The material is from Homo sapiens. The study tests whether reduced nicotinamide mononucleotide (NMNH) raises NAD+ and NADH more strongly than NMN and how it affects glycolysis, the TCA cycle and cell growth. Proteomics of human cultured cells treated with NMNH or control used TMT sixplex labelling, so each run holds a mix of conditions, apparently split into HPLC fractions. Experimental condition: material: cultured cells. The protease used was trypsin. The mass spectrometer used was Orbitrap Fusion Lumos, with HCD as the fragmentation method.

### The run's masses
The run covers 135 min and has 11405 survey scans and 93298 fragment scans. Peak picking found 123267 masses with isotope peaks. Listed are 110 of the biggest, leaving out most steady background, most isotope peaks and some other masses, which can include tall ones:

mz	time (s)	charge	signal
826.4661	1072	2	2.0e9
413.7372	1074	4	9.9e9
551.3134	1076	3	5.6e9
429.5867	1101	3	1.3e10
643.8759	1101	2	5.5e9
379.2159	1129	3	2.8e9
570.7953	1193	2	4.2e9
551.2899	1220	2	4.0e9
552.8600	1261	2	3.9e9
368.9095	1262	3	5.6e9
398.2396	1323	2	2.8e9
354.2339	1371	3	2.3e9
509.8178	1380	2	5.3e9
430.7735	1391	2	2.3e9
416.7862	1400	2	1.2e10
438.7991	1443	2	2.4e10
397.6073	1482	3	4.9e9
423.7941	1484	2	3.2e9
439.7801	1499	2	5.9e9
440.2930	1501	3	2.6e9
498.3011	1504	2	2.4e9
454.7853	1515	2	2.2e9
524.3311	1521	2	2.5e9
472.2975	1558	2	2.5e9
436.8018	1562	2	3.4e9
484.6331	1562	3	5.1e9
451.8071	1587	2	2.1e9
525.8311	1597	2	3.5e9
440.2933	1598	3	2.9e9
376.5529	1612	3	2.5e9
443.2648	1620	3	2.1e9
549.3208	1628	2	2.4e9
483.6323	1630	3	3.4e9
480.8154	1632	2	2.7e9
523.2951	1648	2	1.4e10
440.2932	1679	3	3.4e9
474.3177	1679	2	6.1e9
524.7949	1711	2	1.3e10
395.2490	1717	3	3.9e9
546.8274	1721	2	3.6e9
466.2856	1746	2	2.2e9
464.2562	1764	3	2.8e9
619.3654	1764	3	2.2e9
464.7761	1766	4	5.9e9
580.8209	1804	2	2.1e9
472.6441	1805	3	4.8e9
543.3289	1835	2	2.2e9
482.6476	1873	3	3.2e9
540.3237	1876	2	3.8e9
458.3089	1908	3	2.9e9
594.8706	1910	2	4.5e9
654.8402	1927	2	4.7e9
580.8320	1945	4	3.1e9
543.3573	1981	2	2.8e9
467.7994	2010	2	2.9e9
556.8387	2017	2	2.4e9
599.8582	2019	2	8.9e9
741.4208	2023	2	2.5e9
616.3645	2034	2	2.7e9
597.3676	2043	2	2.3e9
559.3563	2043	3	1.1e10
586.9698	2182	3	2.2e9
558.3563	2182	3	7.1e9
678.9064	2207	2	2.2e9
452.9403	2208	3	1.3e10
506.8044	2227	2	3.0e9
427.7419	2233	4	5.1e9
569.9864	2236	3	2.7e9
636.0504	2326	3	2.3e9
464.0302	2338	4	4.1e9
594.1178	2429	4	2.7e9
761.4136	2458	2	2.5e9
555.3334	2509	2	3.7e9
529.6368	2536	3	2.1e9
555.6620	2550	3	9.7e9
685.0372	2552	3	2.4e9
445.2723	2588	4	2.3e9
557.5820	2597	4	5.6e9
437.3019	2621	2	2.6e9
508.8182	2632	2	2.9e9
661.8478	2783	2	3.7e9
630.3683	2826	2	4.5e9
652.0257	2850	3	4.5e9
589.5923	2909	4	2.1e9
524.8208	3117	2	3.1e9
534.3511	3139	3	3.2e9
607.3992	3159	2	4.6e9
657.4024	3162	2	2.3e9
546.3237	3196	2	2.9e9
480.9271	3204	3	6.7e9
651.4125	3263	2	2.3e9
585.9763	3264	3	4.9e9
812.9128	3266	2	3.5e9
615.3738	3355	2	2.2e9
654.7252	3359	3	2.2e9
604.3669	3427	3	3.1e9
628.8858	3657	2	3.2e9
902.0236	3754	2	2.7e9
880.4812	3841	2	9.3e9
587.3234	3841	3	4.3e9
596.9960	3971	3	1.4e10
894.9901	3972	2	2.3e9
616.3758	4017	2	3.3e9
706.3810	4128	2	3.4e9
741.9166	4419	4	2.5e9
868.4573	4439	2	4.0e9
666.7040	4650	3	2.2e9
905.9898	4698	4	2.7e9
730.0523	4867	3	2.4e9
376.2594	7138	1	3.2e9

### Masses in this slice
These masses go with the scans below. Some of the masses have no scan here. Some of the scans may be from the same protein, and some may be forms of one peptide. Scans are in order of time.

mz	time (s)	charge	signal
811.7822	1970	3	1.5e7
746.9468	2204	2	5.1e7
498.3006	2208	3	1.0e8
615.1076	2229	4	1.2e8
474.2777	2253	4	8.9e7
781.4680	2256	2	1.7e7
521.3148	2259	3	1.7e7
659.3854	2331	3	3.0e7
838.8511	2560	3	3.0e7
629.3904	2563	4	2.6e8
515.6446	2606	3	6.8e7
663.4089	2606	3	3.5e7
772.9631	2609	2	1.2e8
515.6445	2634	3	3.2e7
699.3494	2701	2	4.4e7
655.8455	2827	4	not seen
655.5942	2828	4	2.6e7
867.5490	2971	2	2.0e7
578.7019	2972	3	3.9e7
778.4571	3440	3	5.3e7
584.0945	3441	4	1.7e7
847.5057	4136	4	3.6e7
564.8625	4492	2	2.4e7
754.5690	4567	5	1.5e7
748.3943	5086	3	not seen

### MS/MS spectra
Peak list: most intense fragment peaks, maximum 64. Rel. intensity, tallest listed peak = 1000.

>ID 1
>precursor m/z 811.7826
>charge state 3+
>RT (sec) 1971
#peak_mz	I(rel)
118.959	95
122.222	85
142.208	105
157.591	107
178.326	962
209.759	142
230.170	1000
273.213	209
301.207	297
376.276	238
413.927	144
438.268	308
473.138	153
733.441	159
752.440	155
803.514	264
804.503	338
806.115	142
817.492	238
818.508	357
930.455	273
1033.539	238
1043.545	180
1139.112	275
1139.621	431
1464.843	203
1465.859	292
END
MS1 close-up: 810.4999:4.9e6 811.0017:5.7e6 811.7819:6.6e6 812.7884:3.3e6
Best match: (tmt)-AHYEAEIK(tmt)NSQEAQK(tmt), fairly confident
From: Glomulin (GLMN, Q92990)
Matched peaks: 230.170 = cleaved tag, 273.213 = a1, 301.207 = b1, 376.276 = y1, 438.268 = b2, 752.440 = y9²⁺, 806.115 = parent-NH3³⁺, 930.455 = b6, 1033.539 = y7, 1043.545 = b7

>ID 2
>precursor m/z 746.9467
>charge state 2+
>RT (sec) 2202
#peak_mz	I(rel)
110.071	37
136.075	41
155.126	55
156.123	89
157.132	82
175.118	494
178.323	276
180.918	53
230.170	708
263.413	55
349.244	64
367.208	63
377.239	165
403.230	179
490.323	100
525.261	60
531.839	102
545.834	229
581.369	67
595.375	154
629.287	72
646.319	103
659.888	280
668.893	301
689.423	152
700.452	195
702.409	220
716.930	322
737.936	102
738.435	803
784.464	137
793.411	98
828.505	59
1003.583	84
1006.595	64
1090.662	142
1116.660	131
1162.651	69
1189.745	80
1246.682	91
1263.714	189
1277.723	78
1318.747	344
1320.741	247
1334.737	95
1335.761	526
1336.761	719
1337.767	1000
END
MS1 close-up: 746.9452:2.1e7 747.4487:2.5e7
Best match: (tmt)-FLK(tmt)NEVER, confident
From: Coiled-coil domain-containing protein 6 (CCDC6, Q16204)
Matched peaks: 175.118 = y1, 230.170 = cleaved tag, 349.244 = a1, 377.239 = b1, 403.230 = y3, 490.323 = b2, 545.834 = b5²⁺, 595.375 = b6²⁺, 629.287 = y5-NH3, 646.319 = y5, 659.888 = b7²⁺, 737.936 = parent-H2O²⁺, 738.435 = parent-NH3²⁺, 1003.583 = y6, 1090.662 = b5, 1116.660 = y7, 1189.745 = b6

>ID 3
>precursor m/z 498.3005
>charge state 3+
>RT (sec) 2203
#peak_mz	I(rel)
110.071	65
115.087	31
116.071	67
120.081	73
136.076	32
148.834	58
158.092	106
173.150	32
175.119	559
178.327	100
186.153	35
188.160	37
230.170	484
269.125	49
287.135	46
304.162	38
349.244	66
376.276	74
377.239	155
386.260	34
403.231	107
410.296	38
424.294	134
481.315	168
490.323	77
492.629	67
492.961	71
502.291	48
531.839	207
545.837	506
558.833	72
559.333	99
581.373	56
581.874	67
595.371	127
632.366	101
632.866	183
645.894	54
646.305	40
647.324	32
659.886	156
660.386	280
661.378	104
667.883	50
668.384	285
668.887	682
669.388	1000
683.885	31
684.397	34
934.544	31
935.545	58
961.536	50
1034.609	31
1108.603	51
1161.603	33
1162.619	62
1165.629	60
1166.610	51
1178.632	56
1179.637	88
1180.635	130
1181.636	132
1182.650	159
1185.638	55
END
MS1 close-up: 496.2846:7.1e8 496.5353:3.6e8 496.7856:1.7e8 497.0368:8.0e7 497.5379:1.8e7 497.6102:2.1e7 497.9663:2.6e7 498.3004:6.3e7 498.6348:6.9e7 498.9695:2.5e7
Same neutral mass as scan 2, at another charge and at about the same time. Shared peaks include scan 2's b1, b2, b5²⁺, b6²⁺, b7²⁺, y1 and y3.
Best match: (tmt)-FLK(tmt)NEVER, confident
From: Coiled-coil domain-containing protein 6 (CCDC6, Q16204)
Matched peaks: 120.081 = immonium F, 158.092 = y1-NH3, 175.119 = y1, 230.170 = cleaved tag, 287.135 = y2-NH3, 304.162 = y2, 349.244 = a1, 377.239 = b1, 403.231 = y3, 424.294 = b3²⁺, 481.315 = b4²⁺, 490.323 = b2, 492.629 = parent-NH3³⁺, 492.961 = parent-NH3³⁺ 13C, 502.291 = y6²⁺, 545.837 = b5²⁺, 558.833 = y7²⁺, 559.333 = y7²⁺ 13C, 595.371 = b6²⁺, 659.886 = b7²⁺

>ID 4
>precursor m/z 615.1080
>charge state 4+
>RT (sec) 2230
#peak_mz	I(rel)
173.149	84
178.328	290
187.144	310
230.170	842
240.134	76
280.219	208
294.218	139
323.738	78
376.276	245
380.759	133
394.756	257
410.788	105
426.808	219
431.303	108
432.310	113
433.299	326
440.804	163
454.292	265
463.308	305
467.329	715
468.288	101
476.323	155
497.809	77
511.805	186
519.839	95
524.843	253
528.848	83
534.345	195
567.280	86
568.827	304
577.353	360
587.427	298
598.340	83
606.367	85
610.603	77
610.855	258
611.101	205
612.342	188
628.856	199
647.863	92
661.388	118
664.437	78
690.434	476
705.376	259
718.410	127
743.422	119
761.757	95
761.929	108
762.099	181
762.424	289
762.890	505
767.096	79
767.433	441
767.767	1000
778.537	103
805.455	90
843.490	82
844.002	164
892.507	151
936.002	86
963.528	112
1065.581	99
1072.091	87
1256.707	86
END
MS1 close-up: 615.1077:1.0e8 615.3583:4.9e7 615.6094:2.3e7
Best match: (tmt)-K(tmt)SNFSNSADDIK(tmt)SK(tmt), confident
From: Chromobox protein homolog 5 (CBX5, P45973)
Matched peaks: 230.170 = cleaved tag, 294.218 = b1²⁺, 376.276 = y1, 394.756 = b3²⁺, 410.788 = y3²⁺, 463.308 = y2, 467.329 = y4²⁺, 468.288 = b4²⁺, 511.805 = b5²⁺, 524.843 = y5²⁺, 568.827 = b6²⁺, 587.427 = b1, 610.603 = parent-H2O⁴⁺, 610.855 = parent-NH3⁴⁺, 611.101 = parent-NH3⁴⁺ 13C, 612.342 = b7²⁺, 647.863 = b8²⁺, 661.388 = y8²⁺, 705.376 = b9²⁺, 718.410 = y9²⁺, 761.929 = y10²⁺, 762.890 = b10²⁺, 936.002 = y13²⁺

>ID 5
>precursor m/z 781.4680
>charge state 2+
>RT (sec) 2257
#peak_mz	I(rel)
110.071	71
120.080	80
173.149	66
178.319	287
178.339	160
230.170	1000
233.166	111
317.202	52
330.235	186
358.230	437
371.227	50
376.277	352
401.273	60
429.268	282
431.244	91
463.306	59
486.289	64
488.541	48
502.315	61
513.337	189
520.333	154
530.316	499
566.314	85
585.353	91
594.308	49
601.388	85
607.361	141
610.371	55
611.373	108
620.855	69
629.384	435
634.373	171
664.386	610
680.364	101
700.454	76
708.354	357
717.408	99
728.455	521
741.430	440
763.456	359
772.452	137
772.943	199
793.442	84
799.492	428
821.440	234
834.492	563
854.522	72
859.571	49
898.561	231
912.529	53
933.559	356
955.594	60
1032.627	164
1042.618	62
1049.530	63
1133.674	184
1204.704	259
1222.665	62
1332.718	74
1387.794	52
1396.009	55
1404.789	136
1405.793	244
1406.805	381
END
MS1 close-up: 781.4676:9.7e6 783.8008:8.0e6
Best match: (tmt)-QATVVAVGSGSK(tmt), confident
From: 10 kDa heat shock protein, mitochondrial (HSPE1, P61604)
Matched peaks: 230.170 = cleaved tag, 330.235 = a1, 358.230 = b1, 376.277 = y1, 401.273 = a2, 429.268 = b2, 463.306 = y2, 502.315 = a3, 520.333 = y3, 530.316 = b3, 601.388 = a4, 607.361 = y4, 611.373 = b4-H2O, 629.384 = b4, 664.386 = y5, 700.454 = a5, 728.455 = b5, 763.456 = y6, 799.492 = b6, 834.492 = y7, 898.561 = b7, 933.559 = y8, 1032.627 = y9, 1042.618 = b9, 1133.674 = y10, 1204.704 = y11

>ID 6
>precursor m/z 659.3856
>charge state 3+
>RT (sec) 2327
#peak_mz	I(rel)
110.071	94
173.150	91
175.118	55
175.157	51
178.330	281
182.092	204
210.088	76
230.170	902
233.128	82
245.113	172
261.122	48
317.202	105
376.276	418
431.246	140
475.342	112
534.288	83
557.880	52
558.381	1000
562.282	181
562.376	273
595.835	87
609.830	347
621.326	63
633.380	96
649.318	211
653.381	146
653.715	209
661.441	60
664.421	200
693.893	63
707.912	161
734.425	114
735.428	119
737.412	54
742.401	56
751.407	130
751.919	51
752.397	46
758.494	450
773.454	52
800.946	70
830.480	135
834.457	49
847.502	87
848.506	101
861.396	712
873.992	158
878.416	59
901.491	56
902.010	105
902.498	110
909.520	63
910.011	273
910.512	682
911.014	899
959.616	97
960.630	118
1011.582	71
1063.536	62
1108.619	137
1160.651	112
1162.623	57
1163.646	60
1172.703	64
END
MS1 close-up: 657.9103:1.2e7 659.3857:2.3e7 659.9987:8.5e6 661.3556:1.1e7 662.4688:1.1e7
Best match: (tmt)-SNMSPDK(tmt)PVSVK(tmt), confident
From: Isoform 3 of Sodium bicarbonate cotransporter 3 (SLC4A7, Q9Y6M7-3) (or a close relative)
Matched peaks: 230.170 = cleaved tag, 317.202 = b1, 376.276 = y1, 431.246 = b2, 475.342 = y2, 534.288 = a3, 558.381 = y6²⁺, 562.282 = b3, 562.376 = y3, 609.830 = b7²⁺, 621.326 = a4, 649.318 = b4, 653.381 = parent-H2O³⁺, 653.715 = parent-NH3³⁺, 661.441 = y4, 664.421 = y8²⁺, 742.401 = b10-H2O²⁺, 751.407 = b10²⁺, 758.494 = y5, 773.454 = y10²⁺, 800.946 = b11²⁺, 830.480 = y11²⁺, 861.396 = b6

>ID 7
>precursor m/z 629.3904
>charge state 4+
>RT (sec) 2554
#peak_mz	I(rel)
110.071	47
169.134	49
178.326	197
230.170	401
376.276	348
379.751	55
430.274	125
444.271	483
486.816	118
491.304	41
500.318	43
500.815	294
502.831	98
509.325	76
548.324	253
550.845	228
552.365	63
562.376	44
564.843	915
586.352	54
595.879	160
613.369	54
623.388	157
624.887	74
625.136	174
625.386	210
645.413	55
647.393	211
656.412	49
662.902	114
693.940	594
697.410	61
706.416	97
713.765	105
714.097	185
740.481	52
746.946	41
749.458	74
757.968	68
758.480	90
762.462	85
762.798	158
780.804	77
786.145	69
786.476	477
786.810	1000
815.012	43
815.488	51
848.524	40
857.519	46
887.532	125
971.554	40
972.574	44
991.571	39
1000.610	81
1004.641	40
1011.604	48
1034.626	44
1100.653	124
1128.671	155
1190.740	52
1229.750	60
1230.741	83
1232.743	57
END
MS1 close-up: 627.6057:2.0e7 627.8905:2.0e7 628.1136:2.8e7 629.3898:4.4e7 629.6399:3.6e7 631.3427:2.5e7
Best match: (tmt)-GK(tmt)GGEIQPVSVK(tmt)VGDK(tmt), confident
From: 10 kDa heat shock protein, mitochondrial (HSPE1, P61604)
Matched peaks: 230.170 = cleaved tag, 376.276 = y1, 379.751 = b4²⁺, 444.271 = b5²⁺, 491.304 = y2, 500.815 = b6²⁺, 502.831 = y5²⁺, 548.324 = y3, 552.365 = y6²⁺, 564.843 = b7²⁺, 586.352 = y12³⁺, 595.879 = y7²⁺, 613.369 = b8²⁺, 623.388 = b12³⁺, 624.887 = parent-H2O⁴⁺, 625.136 = parent-NH3⁴⁺, 625.386 = parent-NH3⁴⁺ 13C, 645.413 = y8²⁺, 647.393 = y4, 656.412 = b13³⁺, 662.902 = b9²⁺, 693.940 = y9²⁺, 697.410 = b10-H2O²⁺, 706.416 = b10²⁺, 713.765 = b15³⁺, 714.097 = b15³⁺ 13C, 740.481 = b4-H2O, 746.946 = b11-H2O²⁺, 749.458 = y10-NH3²⁺, 757.968 = y10²⁺, 758.480 = b4, 887.532 = b5, 1000.610 = b6, 1004.641 = y5, 1128.671 = b7, 1190.740 = y7

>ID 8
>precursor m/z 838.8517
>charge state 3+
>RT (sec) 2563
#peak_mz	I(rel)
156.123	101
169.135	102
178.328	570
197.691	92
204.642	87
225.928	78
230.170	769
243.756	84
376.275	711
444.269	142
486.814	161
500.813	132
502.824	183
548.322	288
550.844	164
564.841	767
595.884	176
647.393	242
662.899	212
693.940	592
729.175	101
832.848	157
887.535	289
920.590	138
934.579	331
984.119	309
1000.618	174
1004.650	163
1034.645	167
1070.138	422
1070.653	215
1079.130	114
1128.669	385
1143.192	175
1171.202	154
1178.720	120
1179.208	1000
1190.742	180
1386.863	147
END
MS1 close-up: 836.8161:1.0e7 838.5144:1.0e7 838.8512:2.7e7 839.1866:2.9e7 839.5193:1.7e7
The same neutral mass as scan 7, at another charge and at about the same time. Shared peaks include scan 7's y1, y3, y4, y5, y5²⁺, y7, y7²⁺ and y9²⁺.
Best match: (tmt)-GK(tmt)GGEIQPVSVK(tmt)VGDK(tmt), confident
From: 10 kDa heat shock protein, mitochondrial (HSPE1, P61604)
Matched peaks: 230.170 = cleaved tag, 376.275 = y1, 444.269 = b5²⁺, 500.813 = b6²⁺, 502.824 = y5²⁺, 548.322 = y3, 564.841 = b7²⁺, 595.884 = y7²⁺, 647.393 = y4, 662.899 = b9²⁺, 693.940 = y9²⁺, 832.848 = parent-H2O³⁺, 887.535 = b5, 934.579 = b12²⁺, 984.119 = b13²⁺, 1000.618 = b6, 1004.650 = y5, 1070.138 = b15²⁺, 1128.669 = b7, 1190.742 = y7, 1386.863 = y9

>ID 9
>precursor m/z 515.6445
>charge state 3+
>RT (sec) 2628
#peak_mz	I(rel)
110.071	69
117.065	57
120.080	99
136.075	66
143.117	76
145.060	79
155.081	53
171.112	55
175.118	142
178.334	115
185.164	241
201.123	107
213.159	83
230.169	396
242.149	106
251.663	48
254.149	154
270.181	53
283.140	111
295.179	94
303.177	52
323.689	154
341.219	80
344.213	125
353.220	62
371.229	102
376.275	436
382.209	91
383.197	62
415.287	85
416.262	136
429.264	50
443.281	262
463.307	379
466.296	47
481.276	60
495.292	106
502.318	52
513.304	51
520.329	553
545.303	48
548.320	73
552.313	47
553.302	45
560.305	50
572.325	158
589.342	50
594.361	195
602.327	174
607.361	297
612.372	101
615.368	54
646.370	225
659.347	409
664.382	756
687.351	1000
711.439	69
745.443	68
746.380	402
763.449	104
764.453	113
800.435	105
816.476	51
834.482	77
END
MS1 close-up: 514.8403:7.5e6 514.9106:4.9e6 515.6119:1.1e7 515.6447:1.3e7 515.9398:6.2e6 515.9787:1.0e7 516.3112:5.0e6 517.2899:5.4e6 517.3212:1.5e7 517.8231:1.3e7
Relative to scan 5, this peptide measures about 17.01 Da lighter. Recurring here: scan 5's y1, y2, y3, y4, y5, y6 and y7. Moved by the same mass: that scan's b1 to 341.219 (b3 here), b3 to 513.304 (b5 here), b4 to 612.372 (b6 here), b5 to 711.439 (b7 here).
Best match: VLQATVVAVGSGSK(tmt), confident
From: 10 kDa heat shock protein, mitochondrial (HSPE1, P61604)
Matched peaks: 117.065 = int GS-CO, 143.117 = int VA-CO, 145.060 = int GS, 171.112 = int VA, 185.164 = a2, 201.123 = int TV, 213.159 = b2, 230.169 = cleaved tag, 242.149 = int LQ, 251.663 = y3-H2O²⁺, 270.181 = int VVA, 295.179 = y4-H2O²⁺, 323.689 = y5-H2O²⁺, 341.219 = b3, 371.229 = int ATVV, 376.275 = y1, 463.307 = y2, 495.292 = b5-H2O, 502.318 = y3-H2O, 513.304 = b5, 520.329 = y3, 594.361 = b6-H2O, 607.361 = y4, 612.372 = b6, 646.370 = y5-H2O, 664.382 = y5, 711.439 = b7, 745.443 = y6-H2O, 763.449 = y6, 816.476 = y7-H2O, 834.482 = y7

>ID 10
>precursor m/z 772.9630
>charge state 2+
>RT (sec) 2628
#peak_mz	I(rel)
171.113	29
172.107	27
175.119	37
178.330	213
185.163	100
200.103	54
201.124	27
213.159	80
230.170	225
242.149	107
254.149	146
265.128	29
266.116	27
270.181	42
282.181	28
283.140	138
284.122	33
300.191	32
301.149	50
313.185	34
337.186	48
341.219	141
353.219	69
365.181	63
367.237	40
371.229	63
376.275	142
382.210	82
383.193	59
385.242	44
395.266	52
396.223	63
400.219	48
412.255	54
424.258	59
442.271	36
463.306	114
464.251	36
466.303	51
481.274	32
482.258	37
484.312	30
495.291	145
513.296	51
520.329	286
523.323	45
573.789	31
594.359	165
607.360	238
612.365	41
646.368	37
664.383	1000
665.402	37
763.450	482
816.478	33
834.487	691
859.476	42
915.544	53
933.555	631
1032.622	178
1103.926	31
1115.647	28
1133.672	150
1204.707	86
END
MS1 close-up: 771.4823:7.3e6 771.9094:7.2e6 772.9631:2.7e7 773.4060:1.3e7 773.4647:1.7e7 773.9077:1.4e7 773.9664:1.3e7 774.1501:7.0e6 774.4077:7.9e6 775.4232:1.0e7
Same neutral mass as scan 9, in a different charge state and at about the same time. Shared peaks include scan 9's b6, y1, y2, y3, y4, y5, y6 and y7.
Best match: VLQATVVAVGSGSK(tmt), confident
From: 10 kDa heat shock protein, mitochondrial (HSPE1, P61604)
Matched peaks: 171.113 = int VA, 172.107 = int QA-CO, 185.163 = a2, 200.103 = int QA, 201.124 = int TV, 213.159 = b2, 230.170 = cleaved tag, 242.149 = int LQ, 270.181 = int VVA, 282.181 = int TVV-H2O, 283.140 = int QAT-H2O, 300.191 = int TVV, 301.149 = int QAT, 313.185 = int LQA, 341.219 = b3, 371.229 = int ATVV, 376.275 = y1, 400.219 = int QATV, 412.255 = b4, 463.306 = y2, 495.291 = b5-H2O, 520.329 = y3, 594.359 = b6-H2O, 607.360 = y4, 612.365 = b6, 646.368 = y5-H2O, 664.383 = y5, 763.450 = y6, 816.478 = y7-H2O, 834.487 = y7, 915.544 = y8-H2O, 933.555 = y8, 1032.622 = y9, 1133.672 = y10, 1204.707 = y11

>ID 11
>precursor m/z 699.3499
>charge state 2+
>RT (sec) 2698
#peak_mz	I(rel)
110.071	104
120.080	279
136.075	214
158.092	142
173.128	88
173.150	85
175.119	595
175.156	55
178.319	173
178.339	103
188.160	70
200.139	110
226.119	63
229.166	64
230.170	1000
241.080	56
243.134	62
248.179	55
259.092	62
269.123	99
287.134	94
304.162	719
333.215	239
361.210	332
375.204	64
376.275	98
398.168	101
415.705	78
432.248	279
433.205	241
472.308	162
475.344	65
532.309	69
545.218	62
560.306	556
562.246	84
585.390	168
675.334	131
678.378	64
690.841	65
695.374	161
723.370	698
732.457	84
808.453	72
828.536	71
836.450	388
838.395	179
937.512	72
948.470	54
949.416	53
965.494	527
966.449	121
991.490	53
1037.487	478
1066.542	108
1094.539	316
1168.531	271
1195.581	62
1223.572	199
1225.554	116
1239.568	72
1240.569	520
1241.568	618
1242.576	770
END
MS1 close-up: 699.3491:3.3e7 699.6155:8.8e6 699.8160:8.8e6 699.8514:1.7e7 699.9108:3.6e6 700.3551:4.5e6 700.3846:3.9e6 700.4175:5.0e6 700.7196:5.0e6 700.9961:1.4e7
Best match: (tmt)-MAQYLEEER, confident
From: Coiled-coil domain-containing protein 6 (CCDC6, Q16204)
Matched peaks: 136.075 = immonium Y, 158.092 = y1-NH3, 175.119 = y1, 230.170 = cleaved tag, 241.080 = int EE-H2O, 243.134 = int LE, 259.092 = int EE, 287.134 = y2-NH3, 304.162 = y2, 333.215 = a1, 361.210 = b1, 432.248 = b2, 433.205 = y3, 532.309 = a3, 545.218 = y4-NH3, 560.306 = b3, 562.246 = y4, 675.334 = y5, 690.841 = parent-NH3²⁺, 695.374 = a4, 723.370 = b4, 808.453 = a5, 836.450 = b5, 838.395 = y6, 948.470 = b6-NH3, 949.416 = y7-NH3, 965.494 = b6, 966.449 = y7, 1037.487 = y8, 1066.542 = a7, 1094.539 = b7, 1195.581 = a8, 1223.572 = b8

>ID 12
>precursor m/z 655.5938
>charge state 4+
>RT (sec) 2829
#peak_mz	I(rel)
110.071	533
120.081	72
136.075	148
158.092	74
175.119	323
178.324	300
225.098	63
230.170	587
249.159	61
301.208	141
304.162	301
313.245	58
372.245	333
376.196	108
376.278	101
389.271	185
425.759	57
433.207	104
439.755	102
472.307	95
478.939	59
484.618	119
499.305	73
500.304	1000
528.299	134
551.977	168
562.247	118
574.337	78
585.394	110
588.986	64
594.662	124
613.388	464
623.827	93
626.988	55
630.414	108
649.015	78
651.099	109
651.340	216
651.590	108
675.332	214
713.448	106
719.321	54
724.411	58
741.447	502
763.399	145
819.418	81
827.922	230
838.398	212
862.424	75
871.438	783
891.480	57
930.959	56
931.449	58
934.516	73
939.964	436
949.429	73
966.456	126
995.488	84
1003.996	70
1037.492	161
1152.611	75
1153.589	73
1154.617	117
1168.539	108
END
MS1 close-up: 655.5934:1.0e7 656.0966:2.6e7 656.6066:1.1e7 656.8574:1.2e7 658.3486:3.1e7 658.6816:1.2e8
Relative to scan 11, the neutral mass is about 1221.66 Da heavier. Shared peaks include scan 11's y1, y2, y3, y4, y5, y6, y7 and y8.
Best match: (tmt)-AAQLQHSEK(tmt)MAQYLEEER, confident
From: Coiled-coil domain-containing protein 6 (CCDC6, Q16204)
Matched peaks: 110.071 = immonium H, 136.075 = immonium Y, 158.092 = y1-NH3, 175.119 = y1, 225.098 = int HS, 230.170 = cleaved tag, 301.208 = b1, 304.162 = y2, 372.245 = b2, 433.207 = y3, 439.755 = b6²⁺, 472.307 = a3, 484.618 = b9³⁺, 500.304 = b3, 528.299 = b10³⁺, 551.977 = b11³⁺, 562.247 = y4, 574.337 = int SEK(tmt), 585.394 = a4, 594.662 = b12³⁺, 613.388 = b4, 649.015 = b13³⁺, 651.099 = parent-H2O⁴⁺, 651.340 = parent-NH3⁴⁺, 651.590 = parent-NH3⁴⁺ 13C, 675.332 = y5, 713.448 = a5, 741.447 = b5, 763.399 = y10²⁺, 827.922 = y11²⁺, 838.398 = y6, 862.424 = y12-H2O²⁺, 871.438 = y12²⁺, 930.959 = y13-H2O²⁺, 931.449 = y13-NH3²⁺, 939.964 = y13²⁺, 949.429 = y7-NH3, 966.456 = y7, 995.488 = y14-NH3²⁺, 1003.996 = y14²⁺, 1037.492 = y8, 1168.539 = y9

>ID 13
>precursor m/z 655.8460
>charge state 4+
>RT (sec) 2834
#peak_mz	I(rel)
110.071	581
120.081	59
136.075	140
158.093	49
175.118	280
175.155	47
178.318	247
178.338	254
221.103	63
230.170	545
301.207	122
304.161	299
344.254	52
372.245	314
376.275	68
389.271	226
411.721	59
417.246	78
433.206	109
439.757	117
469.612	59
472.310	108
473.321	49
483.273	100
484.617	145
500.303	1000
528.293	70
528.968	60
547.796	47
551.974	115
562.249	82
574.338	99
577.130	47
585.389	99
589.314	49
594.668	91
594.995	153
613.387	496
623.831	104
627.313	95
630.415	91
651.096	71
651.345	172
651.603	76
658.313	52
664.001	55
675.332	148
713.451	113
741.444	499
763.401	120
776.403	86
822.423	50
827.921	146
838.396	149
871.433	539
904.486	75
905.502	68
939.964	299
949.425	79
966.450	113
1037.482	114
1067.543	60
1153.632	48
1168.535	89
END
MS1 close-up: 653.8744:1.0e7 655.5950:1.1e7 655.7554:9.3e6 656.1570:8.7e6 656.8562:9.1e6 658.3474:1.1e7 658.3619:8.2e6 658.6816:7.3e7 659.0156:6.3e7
Best match: (tmt)-AAQLQHSEK(tmt)MAQYLEEER with an M+1 precursor, confident
From: Coiled-coil domain-containing protein 6 (CCDC6, Q16204)
Matched peaks: 110.071 = immonium H, 136.075 = immonium Y, 158.093 = y1-NH3, 175.118 = y1, 230.170 = cleaved tag, 301.207 = b1, 304.161 = y2, 344.254 = a2, 372.245 = b2, 433.206 = y3, 439.757 = b6²⁺, 472.310 = a3, 483.273 = b7²⁺, 484.617 = b9³⁺, 500.303 = b3, 528.293 = b10³⁺, 547.796 = b8²⁺, 551.974 = b11³⁺, 562.249 = y4, 574.338 = int SEK(tmt), 585.389 = a4, 594.668 = b12³⁺, 613.387 = b4, 651.096 = parent-H2O⁴⁺, 651.345 = parent-NH3⁴⁺, 658.313 = y5-NH3, 675.332 = y5, 713.451 = a5, 741.444 = b5, 763.401 = y10²⁺, 827.921 = y11²⁺, 838.396 = y6, 871.433 = y12²⁺, 939.964 = y13²⁺, 949.425 = y7-NH3, 966.450 = y7, 1037.482 = y8, 1168.535 = y9

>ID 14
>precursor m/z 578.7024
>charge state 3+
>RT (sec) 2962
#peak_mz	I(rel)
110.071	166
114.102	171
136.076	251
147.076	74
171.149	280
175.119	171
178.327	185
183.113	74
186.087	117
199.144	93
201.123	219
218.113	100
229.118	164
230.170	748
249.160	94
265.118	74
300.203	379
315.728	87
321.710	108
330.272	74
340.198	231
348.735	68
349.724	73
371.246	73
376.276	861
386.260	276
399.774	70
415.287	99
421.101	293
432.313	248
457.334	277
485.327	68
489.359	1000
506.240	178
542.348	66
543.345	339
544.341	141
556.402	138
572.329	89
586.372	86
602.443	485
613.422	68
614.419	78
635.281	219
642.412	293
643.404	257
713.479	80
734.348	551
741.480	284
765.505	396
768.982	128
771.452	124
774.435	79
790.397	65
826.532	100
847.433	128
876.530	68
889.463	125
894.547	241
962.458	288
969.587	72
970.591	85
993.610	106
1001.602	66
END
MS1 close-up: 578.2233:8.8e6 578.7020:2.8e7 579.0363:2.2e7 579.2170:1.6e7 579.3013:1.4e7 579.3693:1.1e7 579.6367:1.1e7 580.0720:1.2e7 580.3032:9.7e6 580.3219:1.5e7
Best match: VVK(tmt)GQVEYLLK(tmt), confident
From: Chromobox protein homolog 5 (CBX5, P45973)
Matched peaks: 136.076 = immonium Y, 171.149 = a2, 199.144 = b2, 230.170 = cleaved tag, 371.246 = b5²⁺, 376.276 = y1, 489.359 = y2, 543.345 = int K(tmt)GQ, 556.402 = b3, 602.443 = y3, 613.422 = b4, 642.412 = int VK(tmt)GQ, 741.480 = b5, 765.505 = y4, 876.530 = y5-H2O, 894.547 = y5, 969.587 = b7, 970.591 = b7 13C, 993.610 = y6

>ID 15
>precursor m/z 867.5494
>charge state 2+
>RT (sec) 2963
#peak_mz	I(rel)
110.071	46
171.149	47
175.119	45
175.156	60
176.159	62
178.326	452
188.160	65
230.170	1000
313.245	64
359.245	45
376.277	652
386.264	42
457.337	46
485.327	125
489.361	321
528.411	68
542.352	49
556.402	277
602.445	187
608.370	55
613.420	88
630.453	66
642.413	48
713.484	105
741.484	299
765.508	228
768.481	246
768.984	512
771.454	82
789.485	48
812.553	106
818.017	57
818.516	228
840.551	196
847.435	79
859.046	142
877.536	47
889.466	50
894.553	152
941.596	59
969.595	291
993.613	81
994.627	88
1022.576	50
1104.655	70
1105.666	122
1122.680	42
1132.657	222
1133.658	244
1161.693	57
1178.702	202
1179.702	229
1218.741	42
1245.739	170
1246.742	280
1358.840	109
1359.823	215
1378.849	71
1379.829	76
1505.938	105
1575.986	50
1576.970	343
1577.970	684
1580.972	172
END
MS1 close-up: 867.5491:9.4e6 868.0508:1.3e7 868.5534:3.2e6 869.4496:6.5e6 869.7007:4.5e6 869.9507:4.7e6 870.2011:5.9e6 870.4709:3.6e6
The same neutral mass as scan 14, in a different charge state and at about the same time. Recurring here: scan 14's b5, b7, y1, y2, y3, y4, y5 and y6.
Best match: VVK(tmt)GQVEYLLK(tmt), confident
From: Chromobox protein homolog 5 (CBX5, P45973)
Matched peaks: 171.149 = a2, 230.170 = cleaved tag, 376.277 = y1, 457.337 = int VK(tmt), 489.361 = y2, 528.411 = a3, 556.402 = b3, 602.445 = y3, 613.420 = b4, 642.413 = int VK(tmt)GQ, 713.484 = a5, 741.484 = b5, 765.508 = y4, 768.481 = y9²⁺, 812.553 = a6, 818.017 = y10²⁺, 840.551 = b6, 859.046 = parent-NH3²⁺, 894.553 = y5, 941.596 = a7, 969.595 = b7, 993.613 = y6, 1104.655 = y7-NH3, 1132.657 = b8, 1133.658 = b8 13C, 1178.702 = y8, 1179.702 = y8 13C, 1245.739 = b9

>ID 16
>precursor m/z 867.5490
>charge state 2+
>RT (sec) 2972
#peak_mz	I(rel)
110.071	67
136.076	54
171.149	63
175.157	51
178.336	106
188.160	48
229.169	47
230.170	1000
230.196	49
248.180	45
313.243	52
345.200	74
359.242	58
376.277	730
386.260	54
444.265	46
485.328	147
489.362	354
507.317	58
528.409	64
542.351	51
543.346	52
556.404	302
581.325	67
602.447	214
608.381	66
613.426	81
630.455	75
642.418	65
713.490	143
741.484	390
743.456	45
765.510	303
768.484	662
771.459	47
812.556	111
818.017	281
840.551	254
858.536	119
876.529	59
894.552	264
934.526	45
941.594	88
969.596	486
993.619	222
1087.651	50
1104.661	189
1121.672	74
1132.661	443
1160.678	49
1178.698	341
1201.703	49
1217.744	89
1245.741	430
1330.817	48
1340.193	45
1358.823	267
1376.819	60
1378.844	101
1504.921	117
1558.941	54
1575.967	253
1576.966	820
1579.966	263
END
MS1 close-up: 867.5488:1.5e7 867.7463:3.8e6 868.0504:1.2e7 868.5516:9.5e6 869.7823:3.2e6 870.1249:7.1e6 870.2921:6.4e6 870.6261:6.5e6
The same precursor as scan 15 and at about the same time. The peaks in common include that scan's y2, y3, y4, y5, y6, y8, y9²⁺ and y10²⁺.
Best match: VVK(tmt)GQVEYLLK(tmt), confident
From: Chromobox protein homolog 5 (CBX5, P45973)
Matched peaks: 136.076 = immonium Y, 171.149 = a2, 230.170 = cleaved tag, 376.277 = y1, 489.362 = y2, 528.409 = a3, 543.346 = int K(tmt)GQ, 556.404 = b3, 602.447 = y3, 613.426 = b4, 642.418 = int VK(tmt)GQ, 713.490 = a5, 741.484 = b5, 765.510 = y4, 768.484 = y9²⁺, 812.556 = a6, 818.017 = y10²⁺, 840.551 = b6, 894.552 = y5, 941.594 = a7, 969.596 = b7, 993.619 = y6, 1104.661 = y7-NH3, 1121.672 = y7, 1132.661 = b8, 1178.698 = y8, 1217.744 = a9, 1245.741 = b9, 1358.823 = b10

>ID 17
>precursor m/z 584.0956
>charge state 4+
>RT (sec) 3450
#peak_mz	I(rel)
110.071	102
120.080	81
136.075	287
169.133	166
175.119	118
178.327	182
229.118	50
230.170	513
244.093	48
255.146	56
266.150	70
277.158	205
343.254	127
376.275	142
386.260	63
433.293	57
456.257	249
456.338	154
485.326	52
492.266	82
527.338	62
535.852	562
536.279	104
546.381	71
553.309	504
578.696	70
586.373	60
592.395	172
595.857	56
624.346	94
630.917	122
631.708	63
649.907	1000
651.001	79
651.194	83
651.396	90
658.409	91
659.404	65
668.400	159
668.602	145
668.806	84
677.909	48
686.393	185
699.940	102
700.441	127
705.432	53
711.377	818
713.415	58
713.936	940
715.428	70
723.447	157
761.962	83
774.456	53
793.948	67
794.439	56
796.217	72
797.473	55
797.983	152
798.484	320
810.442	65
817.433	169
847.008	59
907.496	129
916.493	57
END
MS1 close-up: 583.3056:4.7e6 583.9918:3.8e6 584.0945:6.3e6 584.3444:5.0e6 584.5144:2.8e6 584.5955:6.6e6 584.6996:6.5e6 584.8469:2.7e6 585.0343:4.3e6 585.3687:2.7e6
Best match: (tmt)-ILQEK(tmt)LDQPVSAPPSPR, confident
From: Coiled-coil domain-containing protein 6 (CCDC6, Q16204)
Matched peaks: 175.119 = y1, 229.118 = int LD, 230.170 = cleaved tag, 244.093 = int DQ, 255.146 = y2-NH3, 266.150 = int APP, 277.158 = y5²⁺, 343.254 = b1, 456.257 = y4, 456.338 = b2, 527.338 = b5-NH3²⁺, 535.852 = b5²⁺, 536.279 = y5-NH3, 553.309 = y5, 586.373 = int K(tmt)LD, 592.395 = b6²⁺, 624.346 = y6, 649.907 = b7²⁺, 711.377 = y7, 713.936 = b8²⁺, 810.442 = y8, 907.496 = y9

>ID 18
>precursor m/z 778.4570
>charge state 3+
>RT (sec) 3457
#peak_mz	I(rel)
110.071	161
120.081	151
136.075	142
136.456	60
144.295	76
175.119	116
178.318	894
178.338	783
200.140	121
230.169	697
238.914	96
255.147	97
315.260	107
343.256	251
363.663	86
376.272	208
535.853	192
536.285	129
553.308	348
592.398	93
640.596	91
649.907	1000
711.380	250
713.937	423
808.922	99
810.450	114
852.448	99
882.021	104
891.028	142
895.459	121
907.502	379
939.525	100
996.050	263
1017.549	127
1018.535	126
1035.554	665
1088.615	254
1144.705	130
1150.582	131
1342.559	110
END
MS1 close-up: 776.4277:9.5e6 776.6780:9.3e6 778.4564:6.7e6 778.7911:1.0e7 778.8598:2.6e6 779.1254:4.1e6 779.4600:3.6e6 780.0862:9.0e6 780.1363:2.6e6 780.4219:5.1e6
Same neutral mass as scan 17, in a different charge state and at about the same time. Shared peaks include that scan's b6²⁺, b7²⁺, b8²⁺, y1, y5, y7, y8 and y9.
Best match: (tmt)-ILQEK(tmt)LDQPVSAPPSPR, confident
From: Coiled-coil domain-containing protein 6 (CCDC6, Q16204)
Matched peaks: 175.119 = y1, 230.169 = cleaved tag, 255.147 = y2-NH3, 315.260 = a1, 343.256 = b1, 535.853 = b5²⁺, 536.285 = y5-NH3, 553.308 = y5, 592.398 = b6²⁺, 649.907 = b7²⁺, 711.380 = y7, 713.937 = b8²⁺, 810.450 = y8, 882.021 = b12-H2O²⁺, 891.028 = b12²⁺, 907.502 = y9, 939.525 = y15²⁺, 996.050 = y16²⁺, 1017.549 = y10-H2O, 1018.535 = y10-NH3, 1035.554 = y10, 1150.582 = y11

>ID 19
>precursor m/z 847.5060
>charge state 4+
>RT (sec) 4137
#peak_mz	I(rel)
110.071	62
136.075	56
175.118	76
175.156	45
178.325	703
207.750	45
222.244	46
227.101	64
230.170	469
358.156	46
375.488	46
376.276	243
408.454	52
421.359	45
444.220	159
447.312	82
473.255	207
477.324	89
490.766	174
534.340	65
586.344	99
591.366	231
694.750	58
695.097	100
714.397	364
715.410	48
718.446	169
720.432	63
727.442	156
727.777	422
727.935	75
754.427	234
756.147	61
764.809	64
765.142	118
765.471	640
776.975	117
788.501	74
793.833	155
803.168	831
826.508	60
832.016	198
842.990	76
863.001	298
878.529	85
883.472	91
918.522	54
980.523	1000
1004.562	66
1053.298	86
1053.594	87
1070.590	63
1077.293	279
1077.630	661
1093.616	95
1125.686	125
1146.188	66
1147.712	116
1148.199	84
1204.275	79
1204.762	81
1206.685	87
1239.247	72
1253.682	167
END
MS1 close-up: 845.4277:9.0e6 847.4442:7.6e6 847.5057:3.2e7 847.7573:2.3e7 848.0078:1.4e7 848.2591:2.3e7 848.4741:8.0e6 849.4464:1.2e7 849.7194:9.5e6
Best match: (tmt)-GGEIQPVSVK(tmt)VGDK(tmt)VLLPEYGGTK(tmt), confident
From: 10 kDa heat shock protein, mitochondrial (HSPE1, P61604)
Matched peaks: 136.075 = immonium Y, 227.101 = int PE, 230.170 = cleaved tag, 376.276 = y1, 473.255 = b3, 477.324 = y2, 490.766 = y7²⁺, 534.340 = y3, 586.344 = b4, 591.366 = y4, 694.750 = b14³⁺, 714.397 = b5, 718.446 = b10-H2O²⁺, 727.442 = b10²⁺, 727.777 = b15³⁺, 754.427 = y5, 765.471 = b16³⁺, 776.975 = b11²⁺, 803.168 = b17³⁺, 826.508 = y17³⁺, 832.016 = y11²⁺, 863.001 = b13²⁺, 878.529 = b19³⁺, 883.472 = y6, 980.523 = y7, 1093.616 = y8, 1146.188 = y15²⁺, 1147.712 = b16²⁺, 1206.685 = y9, 1239.247 = y17²⁺

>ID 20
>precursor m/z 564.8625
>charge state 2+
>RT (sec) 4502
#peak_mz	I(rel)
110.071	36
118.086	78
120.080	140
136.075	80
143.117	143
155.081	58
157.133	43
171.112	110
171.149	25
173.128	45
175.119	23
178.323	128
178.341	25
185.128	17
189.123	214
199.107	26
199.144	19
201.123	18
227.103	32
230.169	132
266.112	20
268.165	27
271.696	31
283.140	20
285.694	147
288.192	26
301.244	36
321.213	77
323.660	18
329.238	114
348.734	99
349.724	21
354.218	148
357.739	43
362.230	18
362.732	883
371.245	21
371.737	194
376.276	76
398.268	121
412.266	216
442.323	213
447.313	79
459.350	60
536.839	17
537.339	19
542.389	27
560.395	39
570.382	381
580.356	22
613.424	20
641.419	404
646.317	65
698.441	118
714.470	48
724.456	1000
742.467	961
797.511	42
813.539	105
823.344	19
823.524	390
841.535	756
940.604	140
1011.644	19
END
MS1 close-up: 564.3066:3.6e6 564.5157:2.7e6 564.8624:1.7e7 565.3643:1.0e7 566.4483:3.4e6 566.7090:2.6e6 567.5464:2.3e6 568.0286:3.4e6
Best match: (tmt)-VLQATVVAV, confident
From: 10 kDa heat shock protein, mitochondrial (HSPE1, P61604)
Matched peaks: 118.086 = y1, 171.112 = y2-H2O, 171.149 = int VV-CO, 173.128 = int TV-CO, 189.123 = y2, 199.144 = int VV, 201.123 = int TV, 230.169 = cleaved tag, 288.192 = y3, 301.244 = a1, 329.238 = b1, 442.323 = b2, 542.389 = a3, 570.382 = b3, 613.424 = a4, 641.419 = b4, 714.470 = a5, 724.456 = b5-H2O, 742.467 = b5, 813.539 = a6, 823.524 = b6-H2O, 841.535 = b6, 940.604 = b7, 1011.644 = b8

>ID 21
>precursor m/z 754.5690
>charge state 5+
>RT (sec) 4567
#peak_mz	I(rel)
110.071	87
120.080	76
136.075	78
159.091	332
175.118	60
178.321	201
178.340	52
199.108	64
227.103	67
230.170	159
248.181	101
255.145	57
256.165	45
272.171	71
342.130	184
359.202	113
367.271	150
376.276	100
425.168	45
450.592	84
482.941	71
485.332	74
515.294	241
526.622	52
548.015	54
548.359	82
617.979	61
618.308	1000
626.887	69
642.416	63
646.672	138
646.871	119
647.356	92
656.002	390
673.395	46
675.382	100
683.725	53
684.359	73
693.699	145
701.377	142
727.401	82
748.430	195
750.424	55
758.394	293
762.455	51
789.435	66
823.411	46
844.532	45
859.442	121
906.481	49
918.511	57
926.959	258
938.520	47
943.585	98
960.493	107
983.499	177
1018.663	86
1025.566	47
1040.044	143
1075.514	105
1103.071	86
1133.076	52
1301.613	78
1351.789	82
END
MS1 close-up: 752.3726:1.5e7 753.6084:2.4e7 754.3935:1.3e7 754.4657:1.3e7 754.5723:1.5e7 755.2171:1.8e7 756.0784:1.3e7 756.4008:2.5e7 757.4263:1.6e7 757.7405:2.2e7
Best match: (tmt)-K(tmt)QEVPHDGPMC(cam)DLLWSDPEDTTGWGVSPR with an M+1 precursor, confident
From: Serine/threonine-protein phosphatase 4 catalytic subunit (PPP4C, P60510)
Matched peaks: 110.071 = immonium H, 159.091 = immonium W, 175.118 = y1, 199.108 = int PE-CO, 227.103 = int PE, 230.170 = cleaved tag, 255.145 = y2-NH3, 272.171 = y2, 342.130 = int DPE, 359.202 = y3, 450.592 = b8³⁺, 482.941 = b9³⁺, 515.294 = y5, 526.622 = b10³⁺, 618.308 = b12³⁺, 646.871 = b7²⁺, 656.002 = b13³⁺, 675.382 = b8²⁺, 693.699 = b14³⁺, 701.377 = y6, 758.394 = y7, 789.435 = b10²⁺, 844.532 = b3, 859.442 = y8, 926.959 = b12²⁺, 960.493 = y9, 983.499 = b13²⁺, 1040.044 = b14²⁺, 1075.514 = y10, 1133.076 = b15²⁺, 1301.613 = y12

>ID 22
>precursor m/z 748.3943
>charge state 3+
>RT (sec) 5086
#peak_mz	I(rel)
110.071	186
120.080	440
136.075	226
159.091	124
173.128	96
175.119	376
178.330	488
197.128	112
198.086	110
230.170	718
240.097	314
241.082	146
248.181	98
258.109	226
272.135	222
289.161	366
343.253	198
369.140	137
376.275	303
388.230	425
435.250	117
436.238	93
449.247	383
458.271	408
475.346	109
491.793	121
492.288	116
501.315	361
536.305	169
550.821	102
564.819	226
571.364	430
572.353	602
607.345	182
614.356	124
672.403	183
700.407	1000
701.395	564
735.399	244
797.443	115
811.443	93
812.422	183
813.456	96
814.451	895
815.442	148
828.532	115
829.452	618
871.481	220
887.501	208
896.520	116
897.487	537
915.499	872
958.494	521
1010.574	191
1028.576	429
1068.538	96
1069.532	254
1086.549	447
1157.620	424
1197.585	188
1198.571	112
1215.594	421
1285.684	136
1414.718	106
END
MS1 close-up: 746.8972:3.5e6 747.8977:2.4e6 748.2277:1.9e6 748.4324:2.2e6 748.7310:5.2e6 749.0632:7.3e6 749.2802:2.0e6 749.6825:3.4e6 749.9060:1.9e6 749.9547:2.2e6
Best match: (tmt)-IDLENTLEQEQEALVNR, confident
From: Coiled-coil domain-containing protein 6 (CCDC6, Q16204)
Matched peaks: 175.119 = y1, 230.170 = cleaved tag, 240.097 = int EQ-H2O, 258.109 = int EQ, 272.135 = y2-NH3, 289.161 = y2, 343.253 = b1, 388.230 = y3, 501.315 = y4, 571.364 = b3, 572.353 = y5, 700.407 = b4, 701.395 = y6, 811.443 = y7-H2O, 812.422 = y7-NH3, 814.451 = b5, 829.452 = y7, 887.501 = a6, 897.487 = b6-H2O, 915.499 = b6, 958.494 = y8, 1010.574 = b7-H2O, 1028.576 = b7, 1068.538 = y9-H2O, 1069.532 = y9-NH3, 1086.549 = y9, 1157.620 = b8, 1197.585 = y10-H2O, 1198.571 = y10-NH3, 1215.594 = y10, 1285.684 = b9, 1414.718 = b10

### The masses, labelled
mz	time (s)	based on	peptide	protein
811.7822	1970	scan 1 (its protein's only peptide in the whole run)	(tmt)-AHYEAEIK(tmt)NSQEAQK(tmt)	GLMN (rests on one peptide)
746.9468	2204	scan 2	(tmt)-FLK(tmt)NEVER	CCDC6
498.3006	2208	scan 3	(tmt)-FLK(tmt)NEVER	CCDC6
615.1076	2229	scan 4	(tmt)-K(tmt)SNFSNSADDIK(tmt)SK(tmt)	CBX5
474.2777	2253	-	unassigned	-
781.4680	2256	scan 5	(tmt)-QATVVAVGSGSK(tmt)	HSPE1
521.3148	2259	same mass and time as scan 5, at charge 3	(tmt)-QATVVAVGSGSK(tmt)	HSPE1
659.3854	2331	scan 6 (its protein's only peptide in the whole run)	(tmt)-SNMSPDK(tmt)PVSVK(tmt)	SLC4A7 (or a close relative) (rests on one peptide)
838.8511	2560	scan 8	(tmt)-GK(tmt)GGEIQPVSVK(tmt)VGDK(tmt)	HSPE1
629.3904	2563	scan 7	(tmt)-GK(tmt)GGEIQPVSVK(tmt)VGDK(tmt)	HSPE1
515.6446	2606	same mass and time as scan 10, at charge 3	VLQATVVAVGSGSK(tmt)	HSPE1
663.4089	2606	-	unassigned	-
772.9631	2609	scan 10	VLQATVVAVGSGSK(tmt)	HSPE1
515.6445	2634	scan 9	VLQATVVAVGSGSK(tmt)	HSPE1
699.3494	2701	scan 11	(tmt)-MAQYLEEER	CCDC6
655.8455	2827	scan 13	(tmt)-AAQLQHSEK(tmt)MAQYLEEER with an M+1 precursor	CCDC6
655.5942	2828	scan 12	(tmt)-AAQLQHSEK(tmt)MAQYLEEER	CCDC6
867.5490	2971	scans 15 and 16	VVK(tmt)GQVEYLLK(tmt)	CBX5
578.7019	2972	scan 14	VVK(tmt)GQVEYLLK(tmt)	CBX5
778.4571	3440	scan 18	(tmt)-ILQEK(tmt)LDQPVSAPPSPR	CCDC6
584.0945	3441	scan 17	(tmt)-ILQEK(tmt)LDQPVSAPPSPR	CCDC6
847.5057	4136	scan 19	(tmt)-GGEIQPVSVK(tmt)VGDK(tmt)VLLPEYGGTK(tmt)	HSPE1
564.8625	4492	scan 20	(tmt)-VLQATVVAV	HSPE1
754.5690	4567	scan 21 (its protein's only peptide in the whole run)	(tmt)-K(tmt)QEVPHDGPMC(cam)DLLWSDPEDTTGWGVSPR with an M+1 precursor	PPP4C (rests on one peptide)
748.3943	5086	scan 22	(tmt)-IDLENTLEQEQEALVNR	CCDC6

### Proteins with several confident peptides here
- Scans 2, 3, 11, 12, 13, 17, 18 and 22: 5 peptides of Coiled-coil domain-containing protein 6 (CCDC6, Q16204). These scans cover residues 200-216, 230-246, 264-271 and 278-295 of its 474 residues.
- Scans 4, 14, 15 and 16: 2 peptides of Chromobox protein homolog 5 (CBX5, P45973). These scans cover residues 30-40 and 91-104 of its 191 residues.
- Scans 5, 7, 8, 9, 10, 19 and 20: 5 peptides of 10 kDa heat shock protein, mitochondrial (HSPE1, P61604). These scans cover residues 41-80 of its 102 residues.